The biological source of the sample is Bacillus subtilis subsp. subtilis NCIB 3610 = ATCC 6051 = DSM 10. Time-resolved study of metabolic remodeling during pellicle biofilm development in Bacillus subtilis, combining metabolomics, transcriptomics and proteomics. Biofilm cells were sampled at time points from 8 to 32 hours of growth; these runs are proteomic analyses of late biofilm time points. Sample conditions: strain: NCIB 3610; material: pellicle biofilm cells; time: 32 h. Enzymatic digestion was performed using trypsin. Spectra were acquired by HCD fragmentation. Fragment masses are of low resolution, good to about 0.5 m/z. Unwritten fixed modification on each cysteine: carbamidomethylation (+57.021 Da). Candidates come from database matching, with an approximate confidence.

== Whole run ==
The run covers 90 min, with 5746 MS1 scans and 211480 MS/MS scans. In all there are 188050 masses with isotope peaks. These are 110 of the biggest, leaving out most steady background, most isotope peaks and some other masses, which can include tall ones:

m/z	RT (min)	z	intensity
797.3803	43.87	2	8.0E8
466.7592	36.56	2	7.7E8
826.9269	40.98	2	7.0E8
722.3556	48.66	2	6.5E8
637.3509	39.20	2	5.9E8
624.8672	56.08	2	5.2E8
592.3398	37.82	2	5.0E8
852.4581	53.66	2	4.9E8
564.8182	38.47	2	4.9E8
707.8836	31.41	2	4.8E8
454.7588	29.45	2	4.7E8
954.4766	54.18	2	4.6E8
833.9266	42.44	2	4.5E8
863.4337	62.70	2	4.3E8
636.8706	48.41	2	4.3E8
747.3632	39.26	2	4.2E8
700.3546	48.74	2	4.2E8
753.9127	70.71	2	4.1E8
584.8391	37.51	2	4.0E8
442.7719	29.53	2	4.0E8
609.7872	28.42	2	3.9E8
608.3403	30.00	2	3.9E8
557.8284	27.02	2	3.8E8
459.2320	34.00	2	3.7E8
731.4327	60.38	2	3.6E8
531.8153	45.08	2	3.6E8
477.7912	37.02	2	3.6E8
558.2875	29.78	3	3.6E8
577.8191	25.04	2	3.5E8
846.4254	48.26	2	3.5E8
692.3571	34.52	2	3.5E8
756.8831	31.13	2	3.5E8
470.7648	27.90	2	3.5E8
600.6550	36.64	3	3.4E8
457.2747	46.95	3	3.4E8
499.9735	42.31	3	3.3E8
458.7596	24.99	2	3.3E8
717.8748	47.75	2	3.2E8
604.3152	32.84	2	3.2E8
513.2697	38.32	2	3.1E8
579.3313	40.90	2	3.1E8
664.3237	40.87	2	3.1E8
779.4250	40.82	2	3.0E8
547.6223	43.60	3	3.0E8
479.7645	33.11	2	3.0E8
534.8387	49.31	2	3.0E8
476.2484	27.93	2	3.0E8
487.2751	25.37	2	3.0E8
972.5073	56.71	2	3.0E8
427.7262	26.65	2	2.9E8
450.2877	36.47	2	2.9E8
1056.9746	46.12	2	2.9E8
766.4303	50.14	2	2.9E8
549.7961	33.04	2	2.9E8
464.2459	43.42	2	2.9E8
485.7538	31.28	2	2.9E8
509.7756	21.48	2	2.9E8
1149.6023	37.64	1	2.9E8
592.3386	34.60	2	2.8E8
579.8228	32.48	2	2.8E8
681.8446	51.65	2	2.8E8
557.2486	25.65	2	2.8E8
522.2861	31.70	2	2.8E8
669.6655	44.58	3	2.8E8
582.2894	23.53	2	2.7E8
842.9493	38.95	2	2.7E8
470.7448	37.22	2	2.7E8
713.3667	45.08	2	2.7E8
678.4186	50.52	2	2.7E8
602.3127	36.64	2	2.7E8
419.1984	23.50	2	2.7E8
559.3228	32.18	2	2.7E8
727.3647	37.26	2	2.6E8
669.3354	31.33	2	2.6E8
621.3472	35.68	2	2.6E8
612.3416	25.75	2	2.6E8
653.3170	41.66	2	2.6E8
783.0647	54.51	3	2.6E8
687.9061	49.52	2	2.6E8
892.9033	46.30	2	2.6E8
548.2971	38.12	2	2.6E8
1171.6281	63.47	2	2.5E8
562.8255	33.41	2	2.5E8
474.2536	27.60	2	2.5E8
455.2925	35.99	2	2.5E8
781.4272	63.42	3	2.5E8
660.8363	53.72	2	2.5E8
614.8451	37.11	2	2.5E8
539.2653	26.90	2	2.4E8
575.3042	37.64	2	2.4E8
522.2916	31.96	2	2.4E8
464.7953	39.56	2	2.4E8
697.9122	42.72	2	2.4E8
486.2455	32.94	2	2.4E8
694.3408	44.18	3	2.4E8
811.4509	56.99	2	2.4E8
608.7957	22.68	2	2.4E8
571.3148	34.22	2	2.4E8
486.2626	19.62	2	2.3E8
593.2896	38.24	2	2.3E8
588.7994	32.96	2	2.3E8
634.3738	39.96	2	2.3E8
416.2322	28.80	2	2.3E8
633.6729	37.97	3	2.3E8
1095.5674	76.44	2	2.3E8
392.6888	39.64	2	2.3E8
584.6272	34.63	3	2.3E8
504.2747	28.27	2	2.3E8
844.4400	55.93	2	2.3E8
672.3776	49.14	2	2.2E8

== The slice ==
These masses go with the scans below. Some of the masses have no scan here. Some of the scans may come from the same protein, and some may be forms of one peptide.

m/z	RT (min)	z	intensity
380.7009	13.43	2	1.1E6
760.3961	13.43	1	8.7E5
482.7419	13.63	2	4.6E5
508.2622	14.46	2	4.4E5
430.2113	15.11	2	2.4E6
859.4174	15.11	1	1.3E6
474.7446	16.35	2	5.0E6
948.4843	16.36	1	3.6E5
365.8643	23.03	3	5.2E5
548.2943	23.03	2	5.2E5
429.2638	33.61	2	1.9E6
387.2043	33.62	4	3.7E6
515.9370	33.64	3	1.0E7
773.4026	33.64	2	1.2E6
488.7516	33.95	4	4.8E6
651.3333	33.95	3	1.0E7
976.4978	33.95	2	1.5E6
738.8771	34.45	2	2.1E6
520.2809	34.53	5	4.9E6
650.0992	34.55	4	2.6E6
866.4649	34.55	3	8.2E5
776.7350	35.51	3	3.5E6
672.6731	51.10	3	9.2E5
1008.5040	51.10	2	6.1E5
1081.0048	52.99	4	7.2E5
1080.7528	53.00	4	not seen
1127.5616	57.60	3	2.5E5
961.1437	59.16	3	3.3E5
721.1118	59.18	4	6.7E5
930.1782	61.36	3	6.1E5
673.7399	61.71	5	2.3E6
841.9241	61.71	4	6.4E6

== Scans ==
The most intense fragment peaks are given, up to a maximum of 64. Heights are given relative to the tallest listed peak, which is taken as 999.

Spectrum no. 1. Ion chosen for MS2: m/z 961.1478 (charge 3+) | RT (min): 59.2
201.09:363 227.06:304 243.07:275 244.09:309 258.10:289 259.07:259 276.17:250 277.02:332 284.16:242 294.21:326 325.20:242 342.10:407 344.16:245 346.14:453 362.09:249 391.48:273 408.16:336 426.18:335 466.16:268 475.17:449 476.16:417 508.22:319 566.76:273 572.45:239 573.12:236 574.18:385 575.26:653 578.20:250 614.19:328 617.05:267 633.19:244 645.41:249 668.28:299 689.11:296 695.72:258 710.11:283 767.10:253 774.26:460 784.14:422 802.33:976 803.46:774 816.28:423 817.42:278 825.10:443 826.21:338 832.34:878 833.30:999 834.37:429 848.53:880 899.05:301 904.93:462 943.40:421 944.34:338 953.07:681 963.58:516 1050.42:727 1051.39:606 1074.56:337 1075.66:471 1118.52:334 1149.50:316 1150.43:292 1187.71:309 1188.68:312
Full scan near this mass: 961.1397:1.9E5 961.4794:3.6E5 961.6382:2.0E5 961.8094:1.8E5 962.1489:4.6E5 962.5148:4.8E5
Suggested sequence: SHHNVGGLPEDM[Oxidation]QFELIEPLNTLFK, 99%
Protein: GMP synthase [glutamine-hydrolyzing] (guaA, P29727)
Matched peaks:
b8: 802.33
y7: 832.34
b5: 575.26
y9: 1074.56
y2: 294.21
y4: 508.22
y10 or b21^2+: 1187.71
b7: 689.11
b13^2+: 710.11
y2-18: 276.17
b3: 362.09
b3-18: 344.16
b11^2+: 572.45

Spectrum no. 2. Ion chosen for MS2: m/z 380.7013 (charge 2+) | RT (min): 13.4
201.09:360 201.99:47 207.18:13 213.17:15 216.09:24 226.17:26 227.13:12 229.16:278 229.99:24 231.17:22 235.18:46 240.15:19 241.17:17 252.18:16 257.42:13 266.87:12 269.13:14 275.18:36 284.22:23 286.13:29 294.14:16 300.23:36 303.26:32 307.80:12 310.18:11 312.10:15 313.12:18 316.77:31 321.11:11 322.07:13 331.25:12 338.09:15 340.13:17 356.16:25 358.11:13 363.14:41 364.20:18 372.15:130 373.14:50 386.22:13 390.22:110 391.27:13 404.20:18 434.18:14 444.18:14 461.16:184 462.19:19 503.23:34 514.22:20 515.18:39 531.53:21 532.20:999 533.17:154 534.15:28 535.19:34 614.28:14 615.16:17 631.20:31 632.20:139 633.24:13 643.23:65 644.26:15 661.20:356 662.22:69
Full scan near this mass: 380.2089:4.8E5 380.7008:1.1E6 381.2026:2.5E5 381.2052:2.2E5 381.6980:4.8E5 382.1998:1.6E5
Suggested sequence: VEAASQR, 98%
Protein: GMP synthase [glutamine-hydrolyzing] (guaA, P29727)
Matched peaks:
y5: 532.20
a2: 201.09
y6: 661.20
b2: 229.16
y4: 461.16
y5 isotope: 533.17
y3: 390.22
y6 isotope: 662.22
y6-18: 643.23
y5-17: 515.18
b3: 300.23
y2: 303.26
y2-17: 286.13
y4 isotope: 462.19
y6-18 isotope: 644.26
y3 isotope: 391.27

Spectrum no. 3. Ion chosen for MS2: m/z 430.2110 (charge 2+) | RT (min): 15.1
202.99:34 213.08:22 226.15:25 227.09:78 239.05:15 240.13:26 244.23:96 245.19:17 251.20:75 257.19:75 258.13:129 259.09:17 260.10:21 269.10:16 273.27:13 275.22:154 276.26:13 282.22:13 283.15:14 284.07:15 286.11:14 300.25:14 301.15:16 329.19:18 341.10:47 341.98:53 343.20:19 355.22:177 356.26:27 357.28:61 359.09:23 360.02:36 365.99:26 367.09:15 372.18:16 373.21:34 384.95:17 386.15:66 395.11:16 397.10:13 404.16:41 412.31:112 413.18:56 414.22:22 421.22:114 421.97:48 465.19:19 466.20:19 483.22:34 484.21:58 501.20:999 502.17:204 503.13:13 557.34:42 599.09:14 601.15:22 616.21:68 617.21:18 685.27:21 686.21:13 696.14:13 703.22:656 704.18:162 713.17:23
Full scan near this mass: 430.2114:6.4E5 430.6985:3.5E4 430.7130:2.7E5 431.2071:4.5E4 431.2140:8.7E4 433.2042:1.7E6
Suggested sequence: GVSDPEQK, 99%
Protein: GMP synthase [glutamine-hydrolyzing] (guaA, P29727)
Matched peaks:
y4: 501.20
y6: 703.22
y4 isotope: 502.17
y6 isotope: 704.18
y2: 275.22
y2-17: 258.13
prec-18^2+: 421.22
b3: 244.23
y2-18: 257.19
y5: 616.21
y3-18: 386.15
y4-17: 484.21
b4-18: 341.10
y3: 404.16
y4-18: 483.22
b3-18: 226.15
b4: 359.09
b7: 713.17
y5 isotope: 617.21

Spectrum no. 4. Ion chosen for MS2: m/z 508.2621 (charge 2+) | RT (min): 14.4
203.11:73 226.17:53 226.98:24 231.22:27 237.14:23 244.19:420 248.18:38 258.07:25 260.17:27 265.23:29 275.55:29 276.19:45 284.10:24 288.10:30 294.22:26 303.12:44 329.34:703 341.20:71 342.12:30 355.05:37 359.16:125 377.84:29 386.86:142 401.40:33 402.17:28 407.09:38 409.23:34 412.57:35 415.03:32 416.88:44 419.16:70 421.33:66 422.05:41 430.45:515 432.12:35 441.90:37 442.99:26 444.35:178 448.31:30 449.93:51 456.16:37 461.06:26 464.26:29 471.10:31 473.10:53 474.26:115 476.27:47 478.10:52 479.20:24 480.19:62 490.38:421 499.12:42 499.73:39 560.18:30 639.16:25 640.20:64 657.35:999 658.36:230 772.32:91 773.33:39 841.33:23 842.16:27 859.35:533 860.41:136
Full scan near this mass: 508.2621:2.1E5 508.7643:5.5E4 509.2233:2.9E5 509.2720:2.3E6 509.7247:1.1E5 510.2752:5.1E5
Against scan 3, the neutral mass is about 156.10 Da heavier. The peaks in common include that scan's b3 and b4. Moved by the same mass: that scan's y4 to 657.35 (y5 here), y5 to 772.32 (y6 here), y6 to 859.35 (y7 here).
Suggested sequence: GVSDPEQKR, 99%
Protein: GMP synthase [glutamine-hydrolyzing] (guaA, P29727)
Matched peaks:
y5: 657.35
y5^2+: 329.34
y7: 859.35
y7^2+: 430.45
b3: 244.19
y5 isotope: 658.36
y6^2+: 386.86
y7 isotope: 860.41
b4: 359.16
y6: 772.32
b4-18: 341.20
b3-18: 226.17
y2: 303.12
y6 isotope: 773.33
b5: 456.16

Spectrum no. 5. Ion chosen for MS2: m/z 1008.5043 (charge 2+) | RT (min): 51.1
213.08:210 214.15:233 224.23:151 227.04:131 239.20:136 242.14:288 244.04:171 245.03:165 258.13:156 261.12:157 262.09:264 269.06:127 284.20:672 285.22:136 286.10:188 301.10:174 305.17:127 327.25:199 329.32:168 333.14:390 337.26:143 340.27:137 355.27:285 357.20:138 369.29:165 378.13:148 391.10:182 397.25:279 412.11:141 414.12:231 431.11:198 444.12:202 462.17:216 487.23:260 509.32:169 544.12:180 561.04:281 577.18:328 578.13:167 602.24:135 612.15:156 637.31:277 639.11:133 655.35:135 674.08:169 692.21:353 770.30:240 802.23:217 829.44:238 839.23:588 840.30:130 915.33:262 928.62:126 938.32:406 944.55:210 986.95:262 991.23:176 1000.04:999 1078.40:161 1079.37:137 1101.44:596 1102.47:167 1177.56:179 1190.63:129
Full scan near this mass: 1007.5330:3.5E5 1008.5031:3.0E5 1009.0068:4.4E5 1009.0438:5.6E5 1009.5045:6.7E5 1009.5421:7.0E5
Suggested sequence: KIIGNEFIYVFDDEADK, 99%
Protein: GMP synthase [glutamine-hydrolyzing] (guaA, P29727)
Matched peaks:
y9: 1101.44
y7: 839.23
y8: 938.32
y3: 333.14
y6: 692.21
y5: 577.18
b2: 242.14
b3: 355.27
b6-18: 637.31
y2: 262.09
a2: 214.15
y4: 462.17
y16^2+: 944.55
y4-18: 444.12
a3: 327.25
b10: 1177.56
y2-18: 244.04
b5-17: 509.32
y9 isotope: 1102.47
y5 isotope: 578.13
b3-18: 337.26
b4: 412.11
b6: 655.35
y7 isotope: 840.30

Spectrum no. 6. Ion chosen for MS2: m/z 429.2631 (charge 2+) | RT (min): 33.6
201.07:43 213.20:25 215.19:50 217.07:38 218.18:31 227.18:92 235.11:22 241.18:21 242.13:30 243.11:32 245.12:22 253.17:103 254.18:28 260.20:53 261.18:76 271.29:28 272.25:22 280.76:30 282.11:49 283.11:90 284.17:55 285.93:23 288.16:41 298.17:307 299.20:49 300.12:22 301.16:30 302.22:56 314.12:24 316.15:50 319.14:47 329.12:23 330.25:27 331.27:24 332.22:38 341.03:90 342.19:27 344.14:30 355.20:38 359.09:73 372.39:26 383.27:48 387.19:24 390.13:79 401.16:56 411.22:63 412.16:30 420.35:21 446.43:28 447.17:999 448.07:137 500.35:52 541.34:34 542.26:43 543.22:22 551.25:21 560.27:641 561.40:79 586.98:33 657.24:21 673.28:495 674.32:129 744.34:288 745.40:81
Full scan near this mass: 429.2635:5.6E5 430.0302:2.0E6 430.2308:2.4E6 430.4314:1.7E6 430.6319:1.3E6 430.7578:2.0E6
Suggested sequence: IALLGASGR, 90%
Protein: Uncharacterized protein YheG (yheG, O07548)
Matched peaks:
y5: 447.17
y6: 560.27
y7: 673.28
b3: 298.17
y8: 744.34
y5 isotope: 448.07
y7 isotope: 674.32
y8 isotope: 745.40
y6 isotope: 561.40
y4: 390.13
b4: 411.22
y3: 319.14
y6-18: 542.26

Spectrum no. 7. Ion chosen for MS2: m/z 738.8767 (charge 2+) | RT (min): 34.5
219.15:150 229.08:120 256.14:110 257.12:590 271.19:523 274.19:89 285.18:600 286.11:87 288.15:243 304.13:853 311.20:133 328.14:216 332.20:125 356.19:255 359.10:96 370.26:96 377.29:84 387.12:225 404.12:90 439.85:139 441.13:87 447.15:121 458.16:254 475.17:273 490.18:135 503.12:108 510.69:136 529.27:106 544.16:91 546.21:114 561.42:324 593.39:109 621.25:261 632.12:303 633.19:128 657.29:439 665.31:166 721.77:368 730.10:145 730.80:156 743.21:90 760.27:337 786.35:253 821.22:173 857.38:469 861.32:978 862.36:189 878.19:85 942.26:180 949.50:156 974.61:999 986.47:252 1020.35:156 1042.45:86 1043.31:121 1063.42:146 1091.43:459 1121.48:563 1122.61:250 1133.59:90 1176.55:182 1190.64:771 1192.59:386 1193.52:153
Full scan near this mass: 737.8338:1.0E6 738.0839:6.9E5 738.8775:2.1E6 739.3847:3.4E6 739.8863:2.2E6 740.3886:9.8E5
Suggested sequence: VGQAFLTQAAADER, 99%
Protein: Uncharacterized protein YheG (yheG, O07548)
Matched peaks:
y9: 974.61
y8: 861.32
y2: 304.13
b3: 285.18
a3: 257.12
y10: 1121.48
y11: 1192.59
y7: 760.27
y5 or y10^2+: 561.42
y6: 632.12
a5: 475.17
b4: 356.19
y10 isotope: 1122.61
a4: 328.14
y8 isotope: 862.36
y11 isotope: 1193.52
prec-18^2+: 730.10
y4: 490.18
y6 isotope: 633.19
b5: 503.12
y5-17: 544.16

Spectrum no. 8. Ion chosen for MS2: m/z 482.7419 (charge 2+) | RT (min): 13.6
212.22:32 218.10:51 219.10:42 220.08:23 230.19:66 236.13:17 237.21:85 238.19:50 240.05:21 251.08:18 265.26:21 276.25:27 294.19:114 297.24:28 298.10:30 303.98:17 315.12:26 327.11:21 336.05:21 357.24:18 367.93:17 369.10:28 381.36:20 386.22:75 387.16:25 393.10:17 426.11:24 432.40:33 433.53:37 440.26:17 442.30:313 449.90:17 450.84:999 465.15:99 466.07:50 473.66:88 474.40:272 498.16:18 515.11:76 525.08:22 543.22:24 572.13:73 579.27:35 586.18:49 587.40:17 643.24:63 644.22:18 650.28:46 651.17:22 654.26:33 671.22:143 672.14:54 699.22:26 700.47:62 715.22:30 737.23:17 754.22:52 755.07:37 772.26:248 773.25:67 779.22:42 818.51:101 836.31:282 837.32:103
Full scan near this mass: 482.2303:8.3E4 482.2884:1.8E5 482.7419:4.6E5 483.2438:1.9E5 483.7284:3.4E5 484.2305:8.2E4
Suggested sequence: KGEAEGVM[Oxidation]K, 99%
Protein: GMP synthase [glutamine-hydrolyzing] (guaA, P29727)
Matched peaks:
y8: 836.31
b7: 671.22
y2: 294.19
y8 isotope: 837.32
prec-18^2+: 473.66
b5: 515.11
b4: 386.22
b6: 572.13
b7 isotope: 672.14
y6: 650.28
y7: 779.22
y5: 579.27
b7-17: 654.26
b3-17: 298.10
b4-17: 369.10
b3-18: 297.24
b3: 315.12
b4 isotope: 387.16
y6 isotope: 651.17

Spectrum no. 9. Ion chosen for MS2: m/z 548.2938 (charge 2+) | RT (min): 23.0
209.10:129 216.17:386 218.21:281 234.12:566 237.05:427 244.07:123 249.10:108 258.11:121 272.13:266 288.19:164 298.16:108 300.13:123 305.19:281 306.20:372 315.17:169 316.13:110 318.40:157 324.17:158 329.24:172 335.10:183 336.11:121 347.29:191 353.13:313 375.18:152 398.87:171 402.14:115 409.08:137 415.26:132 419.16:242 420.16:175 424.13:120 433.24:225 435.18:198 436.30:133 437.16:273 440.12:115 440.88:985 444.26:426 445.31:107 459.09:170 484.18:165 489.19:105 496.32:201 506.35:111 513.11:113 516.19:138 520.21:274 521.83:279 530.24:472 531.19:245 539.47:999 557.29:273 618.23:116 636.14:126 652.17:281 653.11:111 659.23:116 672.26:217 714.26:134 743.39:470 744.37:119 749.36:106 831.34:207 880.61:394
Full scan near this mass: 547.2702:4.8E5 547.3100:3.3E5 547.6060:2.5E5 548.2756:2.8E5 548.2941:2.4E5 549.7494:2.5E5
Suggested sequence: SQHADLPLSK, 99%
Protein: Uncharacterized protein YheG (yheG, O07548)
Matched peaks:
prec-18^2+: 539.47
y8^2+: 440.88
y2: 234.12
y7: 743.39
y4: 444.26
y8: 880.61
b2: 216.17
b3: 353.13
b6: 652.17
y5: 557.29
y6: 672.26
y3: 347.29
b3-18: 335.10
y3-18: 329.24
b4: 424.13
y7 isotope: 744.37
b6 isotope: 653.11
y4 isotope: 445.31
b7: 749.36

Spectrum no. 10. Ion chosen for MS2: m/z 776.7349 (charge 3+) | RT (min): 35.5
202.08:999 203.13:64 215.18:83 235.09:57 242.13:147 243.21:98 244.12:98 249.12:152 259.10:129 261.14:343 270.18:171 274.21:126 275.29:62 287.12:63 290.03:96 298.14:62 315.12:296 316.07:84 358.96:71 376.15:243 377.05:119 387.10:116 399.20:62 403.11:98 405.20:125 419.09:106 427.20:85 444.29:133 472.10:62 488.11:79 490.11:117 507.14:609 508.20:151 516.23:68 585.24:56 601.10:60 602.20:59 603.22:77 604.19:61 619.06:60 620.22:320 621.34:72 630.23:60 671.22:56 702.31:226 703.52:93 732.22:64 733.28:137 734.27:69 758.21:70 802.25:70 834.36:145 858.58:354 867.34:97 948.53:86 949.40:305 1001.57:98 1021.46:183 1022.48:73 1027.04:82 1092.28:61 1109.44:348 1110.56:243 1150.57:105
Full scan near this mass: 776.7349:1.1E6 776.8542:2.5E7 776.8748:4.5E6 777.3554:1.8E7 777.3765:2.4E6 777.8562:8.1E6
Suggested sequence: EFGVYSELHPHTLTAEEIKK, 60%
Protein: GMP synthase [glutamine-hydrolyzing] (guaA, P29727), if the peptide is right
Matched peaks:
y12^2+: 702.31
a2: 249.12
b2-18 or y4^2+: 259.10
a4: 405.20
y15^2+: 867.34
y16^2+: 948.53
y18^2+: 1027.04
y10^2+: 585.24

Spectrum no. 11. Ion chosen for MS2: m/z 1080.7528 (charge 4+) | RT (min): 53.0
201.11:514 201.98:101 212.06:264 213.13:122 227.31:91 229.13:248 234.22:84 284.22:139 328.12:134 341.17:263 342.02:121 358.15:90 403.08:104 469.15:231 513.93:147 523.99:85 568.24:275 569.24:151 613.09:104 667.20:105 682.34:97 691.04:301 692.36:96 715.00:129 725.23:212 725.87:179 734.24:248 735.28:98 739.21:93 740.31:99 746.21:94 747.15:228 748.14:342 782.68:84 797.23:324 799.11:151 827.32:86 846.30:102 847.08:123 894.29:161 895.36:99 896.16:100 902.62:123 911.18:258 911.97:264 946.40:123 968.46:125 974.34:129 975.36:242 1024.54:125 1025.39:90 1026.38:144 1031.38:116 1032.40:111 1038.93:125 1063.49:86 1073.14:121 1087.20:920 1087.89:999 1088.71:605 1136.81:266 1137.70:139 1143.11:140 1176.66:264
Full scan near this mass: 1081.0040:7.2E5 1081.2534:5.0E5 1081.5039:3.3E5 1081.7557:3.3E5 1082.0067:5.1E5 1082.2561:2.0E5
Suggested sequence: DLPNEQVVWMSHGDLVVEVPEGFTVDATSHHCPNSAMSK, 90%
Protein: GMP synthase [glutamine-hydrolyzing] (guaA, P29727)
Matched peaks:
y20^2+: 1087.20
a2: 201.11
b16^2+: 911.18
b2: 229.13
y7: 734.24
y20^3+: 725.23
y8: 894.29
y19^2+: 1038.93
y9: 1031.38
y7 isotope: 735.28
b9-18: 1063.49
y2: 234.22

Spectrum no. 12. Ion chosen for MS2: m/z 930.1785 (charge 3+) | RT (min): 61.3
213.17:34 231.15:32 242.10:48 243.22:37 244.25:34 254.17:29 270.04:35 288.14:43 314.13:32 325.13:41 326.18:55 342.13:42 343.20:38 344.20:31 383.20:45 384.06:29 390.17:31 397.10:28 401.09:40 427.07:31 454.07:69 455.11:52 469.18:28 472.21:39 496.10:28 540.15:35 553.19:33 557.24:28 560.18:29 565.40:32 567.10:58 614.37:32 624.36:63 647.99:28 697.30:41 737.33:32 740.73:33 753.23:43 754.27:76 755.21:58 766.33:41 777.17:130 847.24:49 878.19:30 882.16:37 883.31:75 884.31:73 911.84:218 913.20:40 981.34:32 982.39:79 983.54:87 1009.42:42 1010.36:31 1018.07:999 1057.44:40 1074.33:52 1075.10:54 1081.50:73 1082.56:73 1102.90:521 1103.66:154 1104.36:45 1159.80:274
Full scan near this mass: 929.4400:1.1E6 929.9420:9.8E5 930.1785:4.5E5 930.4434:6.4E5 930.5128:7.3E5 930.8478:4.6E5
Suggested sequence: ALGTELGIPDEIVWRQPFPGPGLGIR, 99%
Protein: GMP synthase [glutamine-hydrolyzing] (guaA, P29727)
Matched peaks:
y20^2+: 1102.90
y16^2+: 911.84
b7-18: 624.36
y19^2+: 1074.33
b3: 242.10
y2: 288.14
y8: 766.33
b5: 472.21

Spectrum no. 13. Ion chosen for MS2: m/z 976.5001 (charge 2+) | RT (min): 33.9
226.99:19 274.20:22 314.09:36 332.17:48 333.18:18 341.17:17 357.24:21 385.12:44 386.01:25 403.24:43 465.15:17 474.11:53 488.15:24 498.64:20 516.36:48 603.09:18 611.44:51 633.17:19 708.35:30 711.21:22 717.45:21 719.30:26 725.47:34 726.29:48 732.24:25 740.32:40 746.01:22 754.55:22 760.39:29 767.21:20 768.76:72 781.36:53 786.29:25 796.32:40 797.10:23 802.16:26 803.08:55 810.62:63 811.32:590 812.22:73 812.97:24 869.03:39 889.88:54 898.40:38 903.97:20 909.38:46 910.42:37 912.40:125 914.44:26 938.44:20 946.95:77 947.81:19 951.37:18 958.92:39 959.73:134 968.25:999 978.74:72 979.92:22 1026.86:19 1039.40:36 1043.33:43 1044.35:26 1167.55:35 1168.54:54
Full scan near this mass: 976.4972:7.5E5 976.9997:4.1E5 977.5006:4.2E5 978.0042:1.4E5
Suggested sequence: ESDAILREEIANHGLER, 99%
Protein: GMP synthase [glutamine-hydrolyzing] (guaA, P29727)
Matched peaks:
y14^2+: 811.32
y16^2+: 912.40
y4: 474.11
b3: 332.17
b5: 516.36
y8: 909.38
b4-18: 385.12
b4: 403.24
y7: 796.32
b3-18: 314.09
y10: 1167.55
y6: 725.47
y6-17: 708.35
b8: 914.44
a5: 488.15

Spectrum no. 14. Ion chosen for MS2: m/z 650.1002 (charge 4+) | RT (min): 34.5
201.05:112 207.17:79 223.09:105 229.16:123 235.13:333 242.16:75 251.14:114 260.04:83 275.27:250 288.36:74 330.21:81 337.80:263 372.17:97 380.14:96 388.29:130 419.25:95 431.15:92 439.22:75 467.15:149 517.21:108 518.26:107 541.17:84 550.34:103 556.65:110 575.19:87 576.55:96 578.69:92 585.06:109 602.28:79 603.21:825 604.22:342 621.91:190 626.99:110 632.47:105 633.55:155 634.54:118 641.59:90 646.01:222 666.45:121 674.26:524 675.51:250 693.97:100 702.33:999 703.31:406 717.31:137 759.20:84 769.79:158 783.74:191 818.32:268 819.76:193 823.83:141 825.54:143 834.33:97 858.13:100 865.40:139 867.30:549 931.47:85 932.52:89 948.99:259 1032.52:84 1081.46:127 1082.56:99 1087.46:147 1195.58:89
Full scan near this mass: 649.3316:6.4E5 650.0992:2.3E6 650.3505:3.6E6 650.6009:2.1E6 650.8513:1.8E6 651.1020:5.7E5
Suggested sequence: IREFGVYSELHPHTLTAEEIKK, 99%
Protein: GMP synthase [glutamine-hydrolyzing] (guaA, P29727)
Matched peaks:
b6 or y12^2+: 702.33
b5: 603.21
y15^2+: 867.30
a6: 674.26
b5 isotope: 604.22
y7: 818.32
y2: 275.27
b13^2+: 783.74
y14^2+: 823.83
b7: 865.40
y6: 717.31
y3: 388.29
b9: 1081.46
b11^2+: 666.45
y4: 517.21
b9 isotope: 1082.56
b14^2+: 834.33
y8: 931.47
y13^2+: 759.20
y9: 1032.52
b9^2+: 541.17
a2: 242.16

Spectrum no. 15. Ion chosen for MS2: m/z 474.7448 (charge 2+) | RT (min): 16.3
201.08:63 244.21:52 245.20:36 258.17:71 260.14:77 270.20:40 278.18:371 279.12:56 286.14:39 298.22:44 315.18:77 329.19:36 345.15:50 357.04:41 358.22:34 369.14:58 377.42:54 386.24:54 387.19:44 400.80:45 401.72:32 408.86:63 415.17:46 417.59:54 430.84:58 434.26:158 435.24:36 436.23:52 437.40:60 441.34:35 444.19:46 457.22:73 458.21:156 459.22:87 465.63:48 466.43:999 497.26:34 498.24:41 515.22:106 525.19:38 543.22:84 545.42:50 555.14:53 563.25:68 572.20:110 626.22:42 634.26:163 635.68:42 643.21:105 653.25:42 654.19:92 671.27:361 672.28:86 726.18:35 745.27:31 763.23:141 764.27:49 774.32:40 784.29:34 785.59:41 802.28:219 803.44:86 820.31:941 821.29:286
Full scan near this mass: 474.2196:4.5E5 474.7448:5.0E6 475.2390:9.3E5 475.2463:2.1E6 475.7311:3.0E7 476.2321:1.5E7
Relative to scan 8, the neutral mass is about 15.99 Da lighter. Shared peaks include that scan's b3, b4, b5, b6 and b7. Shifted by that mass: scan 8's y2 to 278.18, y5 to 563.25, y6 to 634.26, y7 to 763.23, y8 to 820.31.
Suggested sequence: KGEAEGVMK, 99%
Protein: GMP synthase [glutamine-hydrolyzing] (guaA, P29727)
Matched peaks:
y8: 820.31
y2: 278.18
b7: 671.27
y8 isotope: 821.29
b8: 802.28
y6: 634.26
y4: 434.26
y7: 763.23
b6: 572.20
b5: 515.22
b7-17: 654.19
b8 isotope: 803.44
b7 isotope: 672.28
b3: 315.18
y5: 563.25
b4-17: 369.14
b4: 386.24
b6-17: 555.14
y7 isotope: 764.27
b7-18: 653.25
b5-17: 498.24
a8: 774.32
y4 isotope: 435.24
b5-18: 497.26
b8-18: 784.29
y7-18: 745.27

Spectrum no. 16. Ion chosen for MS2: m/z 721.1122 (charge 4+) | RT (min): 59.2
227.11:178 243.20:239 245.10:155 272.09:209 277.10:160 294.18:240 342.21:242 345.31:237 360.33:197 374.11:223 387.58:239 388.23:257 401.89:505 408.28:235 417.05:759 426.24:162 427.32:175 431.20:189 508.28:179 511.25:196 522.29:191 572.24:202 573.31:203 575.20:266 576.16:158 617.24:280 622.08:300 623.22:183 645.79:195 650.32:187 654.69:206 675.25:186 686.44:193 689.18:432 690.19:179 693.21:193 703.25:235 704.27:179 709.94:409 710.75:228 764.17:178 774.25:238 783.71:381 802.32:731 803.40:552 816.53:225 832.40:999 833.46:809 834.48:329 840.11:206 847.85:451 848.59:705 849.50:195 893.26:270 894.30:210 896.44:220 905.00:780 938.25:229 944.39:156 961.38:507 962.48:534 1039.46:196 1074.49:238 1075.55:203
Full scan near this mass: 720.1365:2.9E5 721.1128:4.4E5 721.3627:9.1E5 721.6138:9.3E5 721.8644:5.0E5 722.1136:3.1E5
The same neutral mass as scan 1, in a different charge state and at about the same time. The peaks in common include scan 1's b7, b8, b11^2+, b13^2+, y2, y4, y7 and y9.
Suggested sequence: SHHNVGGLPEDM[Oxidation]QFELIEPLNTLFK, 99%
Protein: GMP synthase [glutamine-hydrolyzing] (guaA, P29727)
Matched peaks:
y7: 832.40
b8: 802.32
y8: 961.38
b8^2+: 401.89
b15^2+: 847.85
b7: 689.18
b13^2+: 709.94
b14^2+: 783.71
y5: 622.08
b5: 575.20
y2: 294.18
y9: 1074.49
a8 or b14-18^2+: 774.25
b7^2+: 345.31
y9 isotope: 1075.55
b11^2+: 572.24
b12^2+: 645.79
y4: 508.28
b7 isotope: 690.19
y2-17: 277.10
y8-17: 944.39

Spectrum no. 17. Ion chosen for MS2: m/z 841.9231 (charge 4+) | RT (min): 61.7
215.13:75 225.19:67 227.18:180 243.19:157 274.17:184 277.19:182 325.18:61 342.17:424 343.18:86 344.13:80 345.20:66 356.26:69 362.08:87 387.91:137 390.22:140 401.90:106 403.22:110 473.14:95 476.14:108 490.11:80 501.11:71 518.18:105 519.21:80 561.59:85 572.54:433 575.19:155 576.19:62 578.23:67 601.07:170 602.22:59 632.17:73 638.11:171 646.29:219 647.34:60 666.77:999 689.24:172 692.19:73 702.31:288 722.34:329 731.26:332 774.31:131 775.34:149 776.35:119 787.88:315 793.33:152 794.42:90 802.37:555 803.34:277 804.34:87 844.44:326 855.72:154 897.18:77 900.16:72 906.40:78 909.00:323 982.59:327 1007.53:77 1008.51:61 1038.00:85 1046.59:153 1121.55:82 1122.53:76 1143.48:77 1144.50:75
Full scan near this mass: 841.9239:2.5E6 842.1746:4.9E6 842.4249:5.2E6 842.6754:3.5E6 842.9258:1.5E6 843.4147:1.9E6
Relative to scan 1, the neutral mass is about 483.24 Da heavier. Shared peaks include that scan's b3, b5, b7, b8 and b11^2+.
Suggested sequence: SHHNVGGLPEDMQFELIEPLNTLFKDEVR, 99%
Protein: GMP synthase [glutamine-hydrolyzing] (guaA, P29727)
Matched peaks:
y11^2+: 666.77
b8: 802.37
b11^2+: 572.54
y14^2+: 844.44
y13^2+: 787.88
b8 isotope: 803.34
y5: 646.29
y2: 274.17
b7: 689.24
b5: 575.19
y6: 793.33
b14^2+ or y6-18: 775.34
y3: 403.22
b4: 476.14
b8^2+: 401.90
y4: 518.18
y6 isotope: 794.42
b3: 362.08
y9: 1121.55
y7: 906.40
y8: 1007.53
b11: 1143.48
b6: 632.17
y4-17: 501.11
b2: 225.19
b5 isotope: 576.19
y5 isotope: 647.34

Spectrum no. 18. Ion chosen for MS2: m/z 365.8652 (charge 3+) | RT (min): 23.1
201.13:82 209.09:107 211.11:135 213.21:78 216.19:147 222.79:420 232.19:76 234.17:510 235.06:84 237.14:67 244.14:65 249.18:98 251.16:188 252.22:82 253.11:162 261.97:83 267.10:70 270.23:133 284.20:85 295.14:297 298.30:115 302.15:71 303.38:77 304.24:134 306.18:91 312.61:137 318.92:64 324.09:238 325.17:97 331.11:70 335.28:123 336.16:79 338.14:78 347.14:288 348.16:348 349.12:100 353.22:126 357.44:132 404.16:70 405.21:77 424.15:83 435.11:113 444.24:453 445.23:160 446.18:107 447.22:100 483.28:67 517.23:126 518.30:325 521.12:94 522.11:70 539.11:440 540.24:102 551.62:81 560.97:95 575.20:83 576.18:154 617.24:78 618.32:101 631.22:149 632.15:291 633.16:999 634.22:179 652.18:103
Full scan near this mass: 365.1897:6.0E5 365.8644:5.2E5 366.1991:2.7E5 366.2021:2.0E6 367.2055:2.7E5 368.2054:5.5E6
The same neutral mass as scan 9, in a different charge state and at about the same time. The peaks in common include that scan's b3, b4, b6, y2, y3 and y4.
Suggested sequence: SQHADLPLSK, 99%
Protein: Uncharacterized protein YheG (yheG, O07548)
Matched peaks:
y2: 234.17
y4: 444.24
b5: 539.11
y4^2+: 222.79
y3: 347.14
y4 isotope: 445.23
b2 or y2-18: 216.19
b5^2+ or y5-18^2+: 270.23
b3: 353.22
b6: 652.18
b5 isotope: 540.24
b4: 424.15

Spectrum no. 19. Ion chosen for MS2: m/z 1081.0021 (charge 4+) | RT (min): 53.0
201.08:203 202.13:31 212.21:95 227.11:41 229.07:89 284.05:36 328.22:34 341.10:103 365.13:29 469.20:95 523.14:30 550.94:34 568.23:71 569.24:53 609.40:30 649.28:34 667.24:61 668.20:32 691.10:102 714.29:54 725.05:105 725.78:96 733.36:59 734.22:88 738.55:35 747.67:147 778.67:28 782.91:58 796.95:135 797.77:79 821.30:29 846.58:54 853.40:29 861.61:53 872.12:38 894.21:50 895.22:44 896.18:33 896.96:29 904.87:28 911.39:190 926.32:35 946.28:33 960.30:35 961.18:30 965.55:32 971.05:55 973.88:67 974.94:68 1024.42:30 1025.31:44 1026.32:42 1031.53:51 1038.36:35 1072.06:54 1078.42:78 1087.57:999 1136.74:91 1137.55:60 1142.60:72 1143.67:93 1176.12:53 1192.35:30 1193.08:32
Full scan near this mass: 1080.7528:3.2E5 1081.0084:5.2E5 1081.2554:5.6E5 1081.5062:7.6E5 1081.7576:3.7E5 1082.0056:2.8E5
Suggested sequence: DLPNEQVVWMSHGDLVVEVPEGFTVDATSHHCPNSAMSK via the M+1 peak, 85% or DLPNEQ[Deamidated]VVWMSHGDLVVEVPEGFTVDATSHHCPNSAMSK, 10%
A deamidated peptide is hard to tell from a heavier isotope of the unmodified one.
Protein: GMP synthase [glutamine-hydrolyzing] (guaA, P29727)
Matched peaks for the leading candidate:
a2: 201.08
b16^2+: 911.39
b13^2+: 747.67
y20^3+: 725.05
y21^2+: 1136.74
b2: 229.07
y7: 734.22
y9: 1031.53
y5: 523.14
y3: 365.13

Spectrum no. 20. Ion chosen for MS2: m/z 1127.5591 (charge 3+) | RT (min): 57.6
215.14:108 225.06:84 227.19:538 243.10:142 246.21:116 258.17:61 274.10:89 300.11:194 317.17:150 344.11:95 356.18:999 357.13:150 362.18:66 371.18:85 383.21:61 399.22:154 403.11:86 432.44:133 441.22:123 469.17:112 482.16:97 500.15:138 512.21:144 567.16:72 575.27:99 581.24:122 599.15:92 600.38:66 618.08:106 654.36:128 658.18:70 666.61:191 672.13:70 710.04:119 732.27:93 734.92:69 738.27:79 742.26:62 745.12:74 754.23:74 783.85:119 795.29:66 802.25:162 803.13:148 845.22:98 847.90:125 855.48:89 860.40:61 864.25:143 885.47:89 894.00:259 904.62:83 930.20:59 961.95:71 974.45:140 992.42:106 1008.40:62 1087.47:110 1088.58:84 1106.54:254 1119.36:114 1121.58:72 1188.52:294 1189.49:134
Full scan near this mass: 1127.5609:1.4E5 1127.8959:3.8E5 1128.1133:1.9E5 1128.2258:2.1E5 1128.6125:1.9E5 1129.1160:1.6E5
Compared with scan 17, this peptide measures about 15.99 Da heavier. Shared peaks include scan 17's b2, b3, b5, b8, y2, y3 and y11^2+.
Suggested sequence: SHHNVGGLPEDM[Oxidation]QFELIEPLNTLFKDEVR, 90%
Protein: GMP synthase [glutamine-hydrolyzing] (guaA, P29727)
Matched peaks:
y11^2+: 666.61
b8: 802.25
y4-18: 500.15
b15^2+: 847.90
b13^2+: 710.04
y10^2+: 618.08
b5: 575.27
b3-18: 344.11
y2: 274.10
y3: 403.11
b2: 225.06
b16^2+: 904.62
b20^3+: 754.23
b3: 362.18

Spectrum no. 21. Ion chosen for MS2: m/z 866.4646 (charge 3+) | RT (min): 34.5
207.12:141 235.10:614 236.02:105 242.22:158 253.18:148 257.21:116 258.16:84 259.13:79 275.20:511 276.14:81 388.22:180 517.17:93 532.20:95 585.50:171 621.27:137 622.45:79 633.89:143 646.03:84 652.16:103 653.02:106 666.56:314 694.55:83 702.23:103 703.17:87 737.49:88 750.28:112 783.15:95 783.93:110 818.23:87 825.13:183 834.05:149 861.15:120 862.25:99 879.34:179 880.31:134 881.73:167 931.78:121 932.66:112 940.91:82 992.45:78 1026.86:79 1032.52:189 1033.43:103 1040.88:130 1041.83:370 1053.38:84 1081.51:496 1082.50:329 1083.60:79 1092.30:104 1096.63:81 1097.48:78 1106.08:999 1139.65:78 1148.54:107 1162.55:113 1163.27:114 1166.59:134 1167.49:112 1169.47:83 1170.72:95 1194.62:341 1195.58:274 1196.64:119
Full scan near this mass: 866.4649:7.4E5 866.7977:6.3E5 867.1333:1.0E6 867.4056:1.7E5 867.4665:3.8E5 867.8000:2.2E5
Same neutral mass as scan 14, in a different charge state and at about the same time. Recurring here: that scan's b9, b11^2+, b14^2+, y2, y3 and y9.
Suggested sequence: IREFGVYSELHPHTLTAEEIKK, 99%
Protein: GMP synthase [glutamine-hydrolyzing] (guaA, P29727)
Matched peaks:
y2: 275.20
b9: 1081.51
b10: 1194.62
b9 isotope: 1082.50
b11^2+: 666.56
b10 isotope: 1195.58
y9: 1032.52
b14-18^2+: 825.13
y3: 388.22
y10^2+: 585.50
a2: 242.22
b14^2+: 834.05
b2-17: 253.18
y11^2+: 633.89
a10: 1166.59
b18^2+: 1040.88
y2-18: 257.21
b20^2+: 1162.55
y9 isotope: 1033.43
b16^2+: 940.91
b19-18^2+: 1096.63
y18^2+: 1026.86

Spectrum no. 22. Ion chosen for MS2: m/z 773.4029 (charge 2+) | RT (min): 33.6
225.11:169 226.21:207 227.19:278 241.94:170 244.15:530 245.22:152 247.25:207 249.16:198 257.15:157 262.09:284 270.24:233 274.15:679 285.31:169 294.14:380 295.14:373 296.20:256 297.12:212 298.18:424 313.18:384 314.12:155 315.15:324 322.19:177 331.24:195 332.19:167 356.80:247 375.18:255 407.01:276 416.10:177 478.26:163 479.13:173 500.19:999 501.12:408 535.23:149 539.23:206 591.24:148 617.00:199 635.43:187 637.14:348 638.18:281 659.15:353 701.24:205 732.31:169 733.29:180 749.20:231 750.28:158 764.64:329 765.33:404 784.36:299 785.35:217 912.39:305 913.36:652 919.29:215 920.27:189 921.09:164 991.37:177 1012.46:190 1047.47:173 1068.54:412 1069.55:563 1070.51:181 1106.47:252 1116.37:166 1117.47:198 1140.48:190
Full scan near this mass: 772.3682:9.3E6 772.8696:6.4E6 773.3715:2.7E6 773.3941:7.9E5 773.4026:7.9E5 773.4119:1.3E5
Suggested sequence: KWYGVQFHPEVR, 98%
Protein: GMP synthase [glutamine-hydrolyzing] (guaA, P29727)
Matched peaks:
y4: 500.19
y2: 274.15
b2-17: 298.18
y9: 1068.54
y4 isotope: 501.12
prec-17^2+: 765.33
y5 or b10^2+: 637.14
prec-18^2+: 764.64
b2: 315.15
y7: 912.39
y6: 784.36
b3: 478.26
y2-17: 257.15
b4: 535.23

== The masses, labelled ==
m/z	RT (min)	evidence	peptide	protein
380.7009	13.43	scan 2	VEAASQR	guaA
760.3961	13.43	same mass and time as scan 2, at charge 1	VEAASQR	guaA
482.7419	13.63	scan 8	KGEAEGVM[Oxidation]K	guaA
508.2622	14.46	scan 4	GVSDPEQKR	guaA
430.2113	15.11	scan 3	GVSDPEQK	guaA
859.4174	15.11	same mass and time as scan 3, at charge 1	GVSDPEQK	guaA
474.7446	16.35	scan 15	KGEAEGVMK	guaA
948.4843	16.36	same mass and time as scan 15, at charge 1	KGEAEGVMK	guaA
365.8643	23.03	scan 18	SQHADLPLSK	yheG
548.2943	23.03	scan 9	SQHADLPLSK	yheG
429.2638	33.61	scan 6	IALLGASGR	yheG
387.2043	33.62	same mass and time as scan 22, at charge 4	KWYGVQFHPEVR	guaA
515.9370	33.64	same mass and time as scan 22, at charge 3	KWYGVQFHPEVR	guaA
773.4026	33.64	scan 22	KWYGVQFHPEVR	guaA
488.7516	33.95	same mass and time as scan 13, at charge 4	ESDAILREEIANHGLER	guaA
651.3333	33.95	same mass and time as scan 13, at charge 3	ESDAILREEIANHGLER	guaA
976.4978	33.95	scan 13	ESDAILREEIANHGLER	guaA
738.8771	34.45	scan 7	VGQAFLTQAAADER	yheG
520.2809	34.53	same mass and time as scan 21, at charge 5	IREFGVYSELHPHTLTAEEIKK	guaA
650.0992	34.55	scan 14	IREFGVYSELHPHTLTAEEIKK	guaA
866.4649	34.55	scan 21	IREFGVYSELHPHTLTAEEIKK	guaA
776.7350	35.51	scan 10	EFGVYSELHPHTLTAEEIKK (uncertain)	guaA, if the peptide is right
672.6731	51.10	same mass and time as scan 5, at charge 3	KIIGNEFIYVFDDEADK	guaA
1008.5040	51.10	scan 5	KIIGNEFIYVFDDEADK	guaA
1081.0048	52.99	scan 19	DLPNEQVVWMSHGDLVVEVPEGFTVDATSHHCPNSAMSK via the M+1 peak	guaA
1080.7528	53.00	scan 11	DLPNEQVVWMSHGDLVVEVPEGFTVDATSHHCPNSAMSK	guaA
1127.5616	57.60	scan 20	SHHNVGGLPEDM[Oxidation]QFELIEPLNTLFKDEVR	guaA
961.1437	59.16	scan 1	SHHNVGGLPEDM[Oxidation]QFELIEPLNTLFK	guaA
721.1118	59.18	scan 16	SHHNVGGLPEDM[Oxidation]QFELIEPLNTLFK	guaA
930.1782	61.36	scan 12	ALGTELGIPDEIVWRQPFPGPGLGIR	guaA
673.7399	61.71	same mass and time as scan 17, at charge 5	SHHNVGGLPEDMQFELIEPLNTLFKDEVR	guaA
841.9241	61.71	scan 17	SHHNVGGLPEDMQFELIEPLNTLFKDEVR	guaA

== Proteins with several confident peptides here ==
- Scans 1, 2, 3, 4, 5, 8, 11, 12, 13, 14, 15, 16, 17, 19, 20, 21 and 22: 12 peptides of GMP synthase [glutamine-hydrolyzing] (guaA, P29727). These scans cover residues 26-47, 99-105, 123-161, 165-176, 258-266, 291-316, 345-399 and 414-430 of its 513 residues. Scan 10 may belong here too.
- Scans 6, 7, 9 and 18: 3 peptides of Uncharacterized protein YheG (yheG, O07548). These scans cover residues 3-25 and 34-43 of its 206 residues.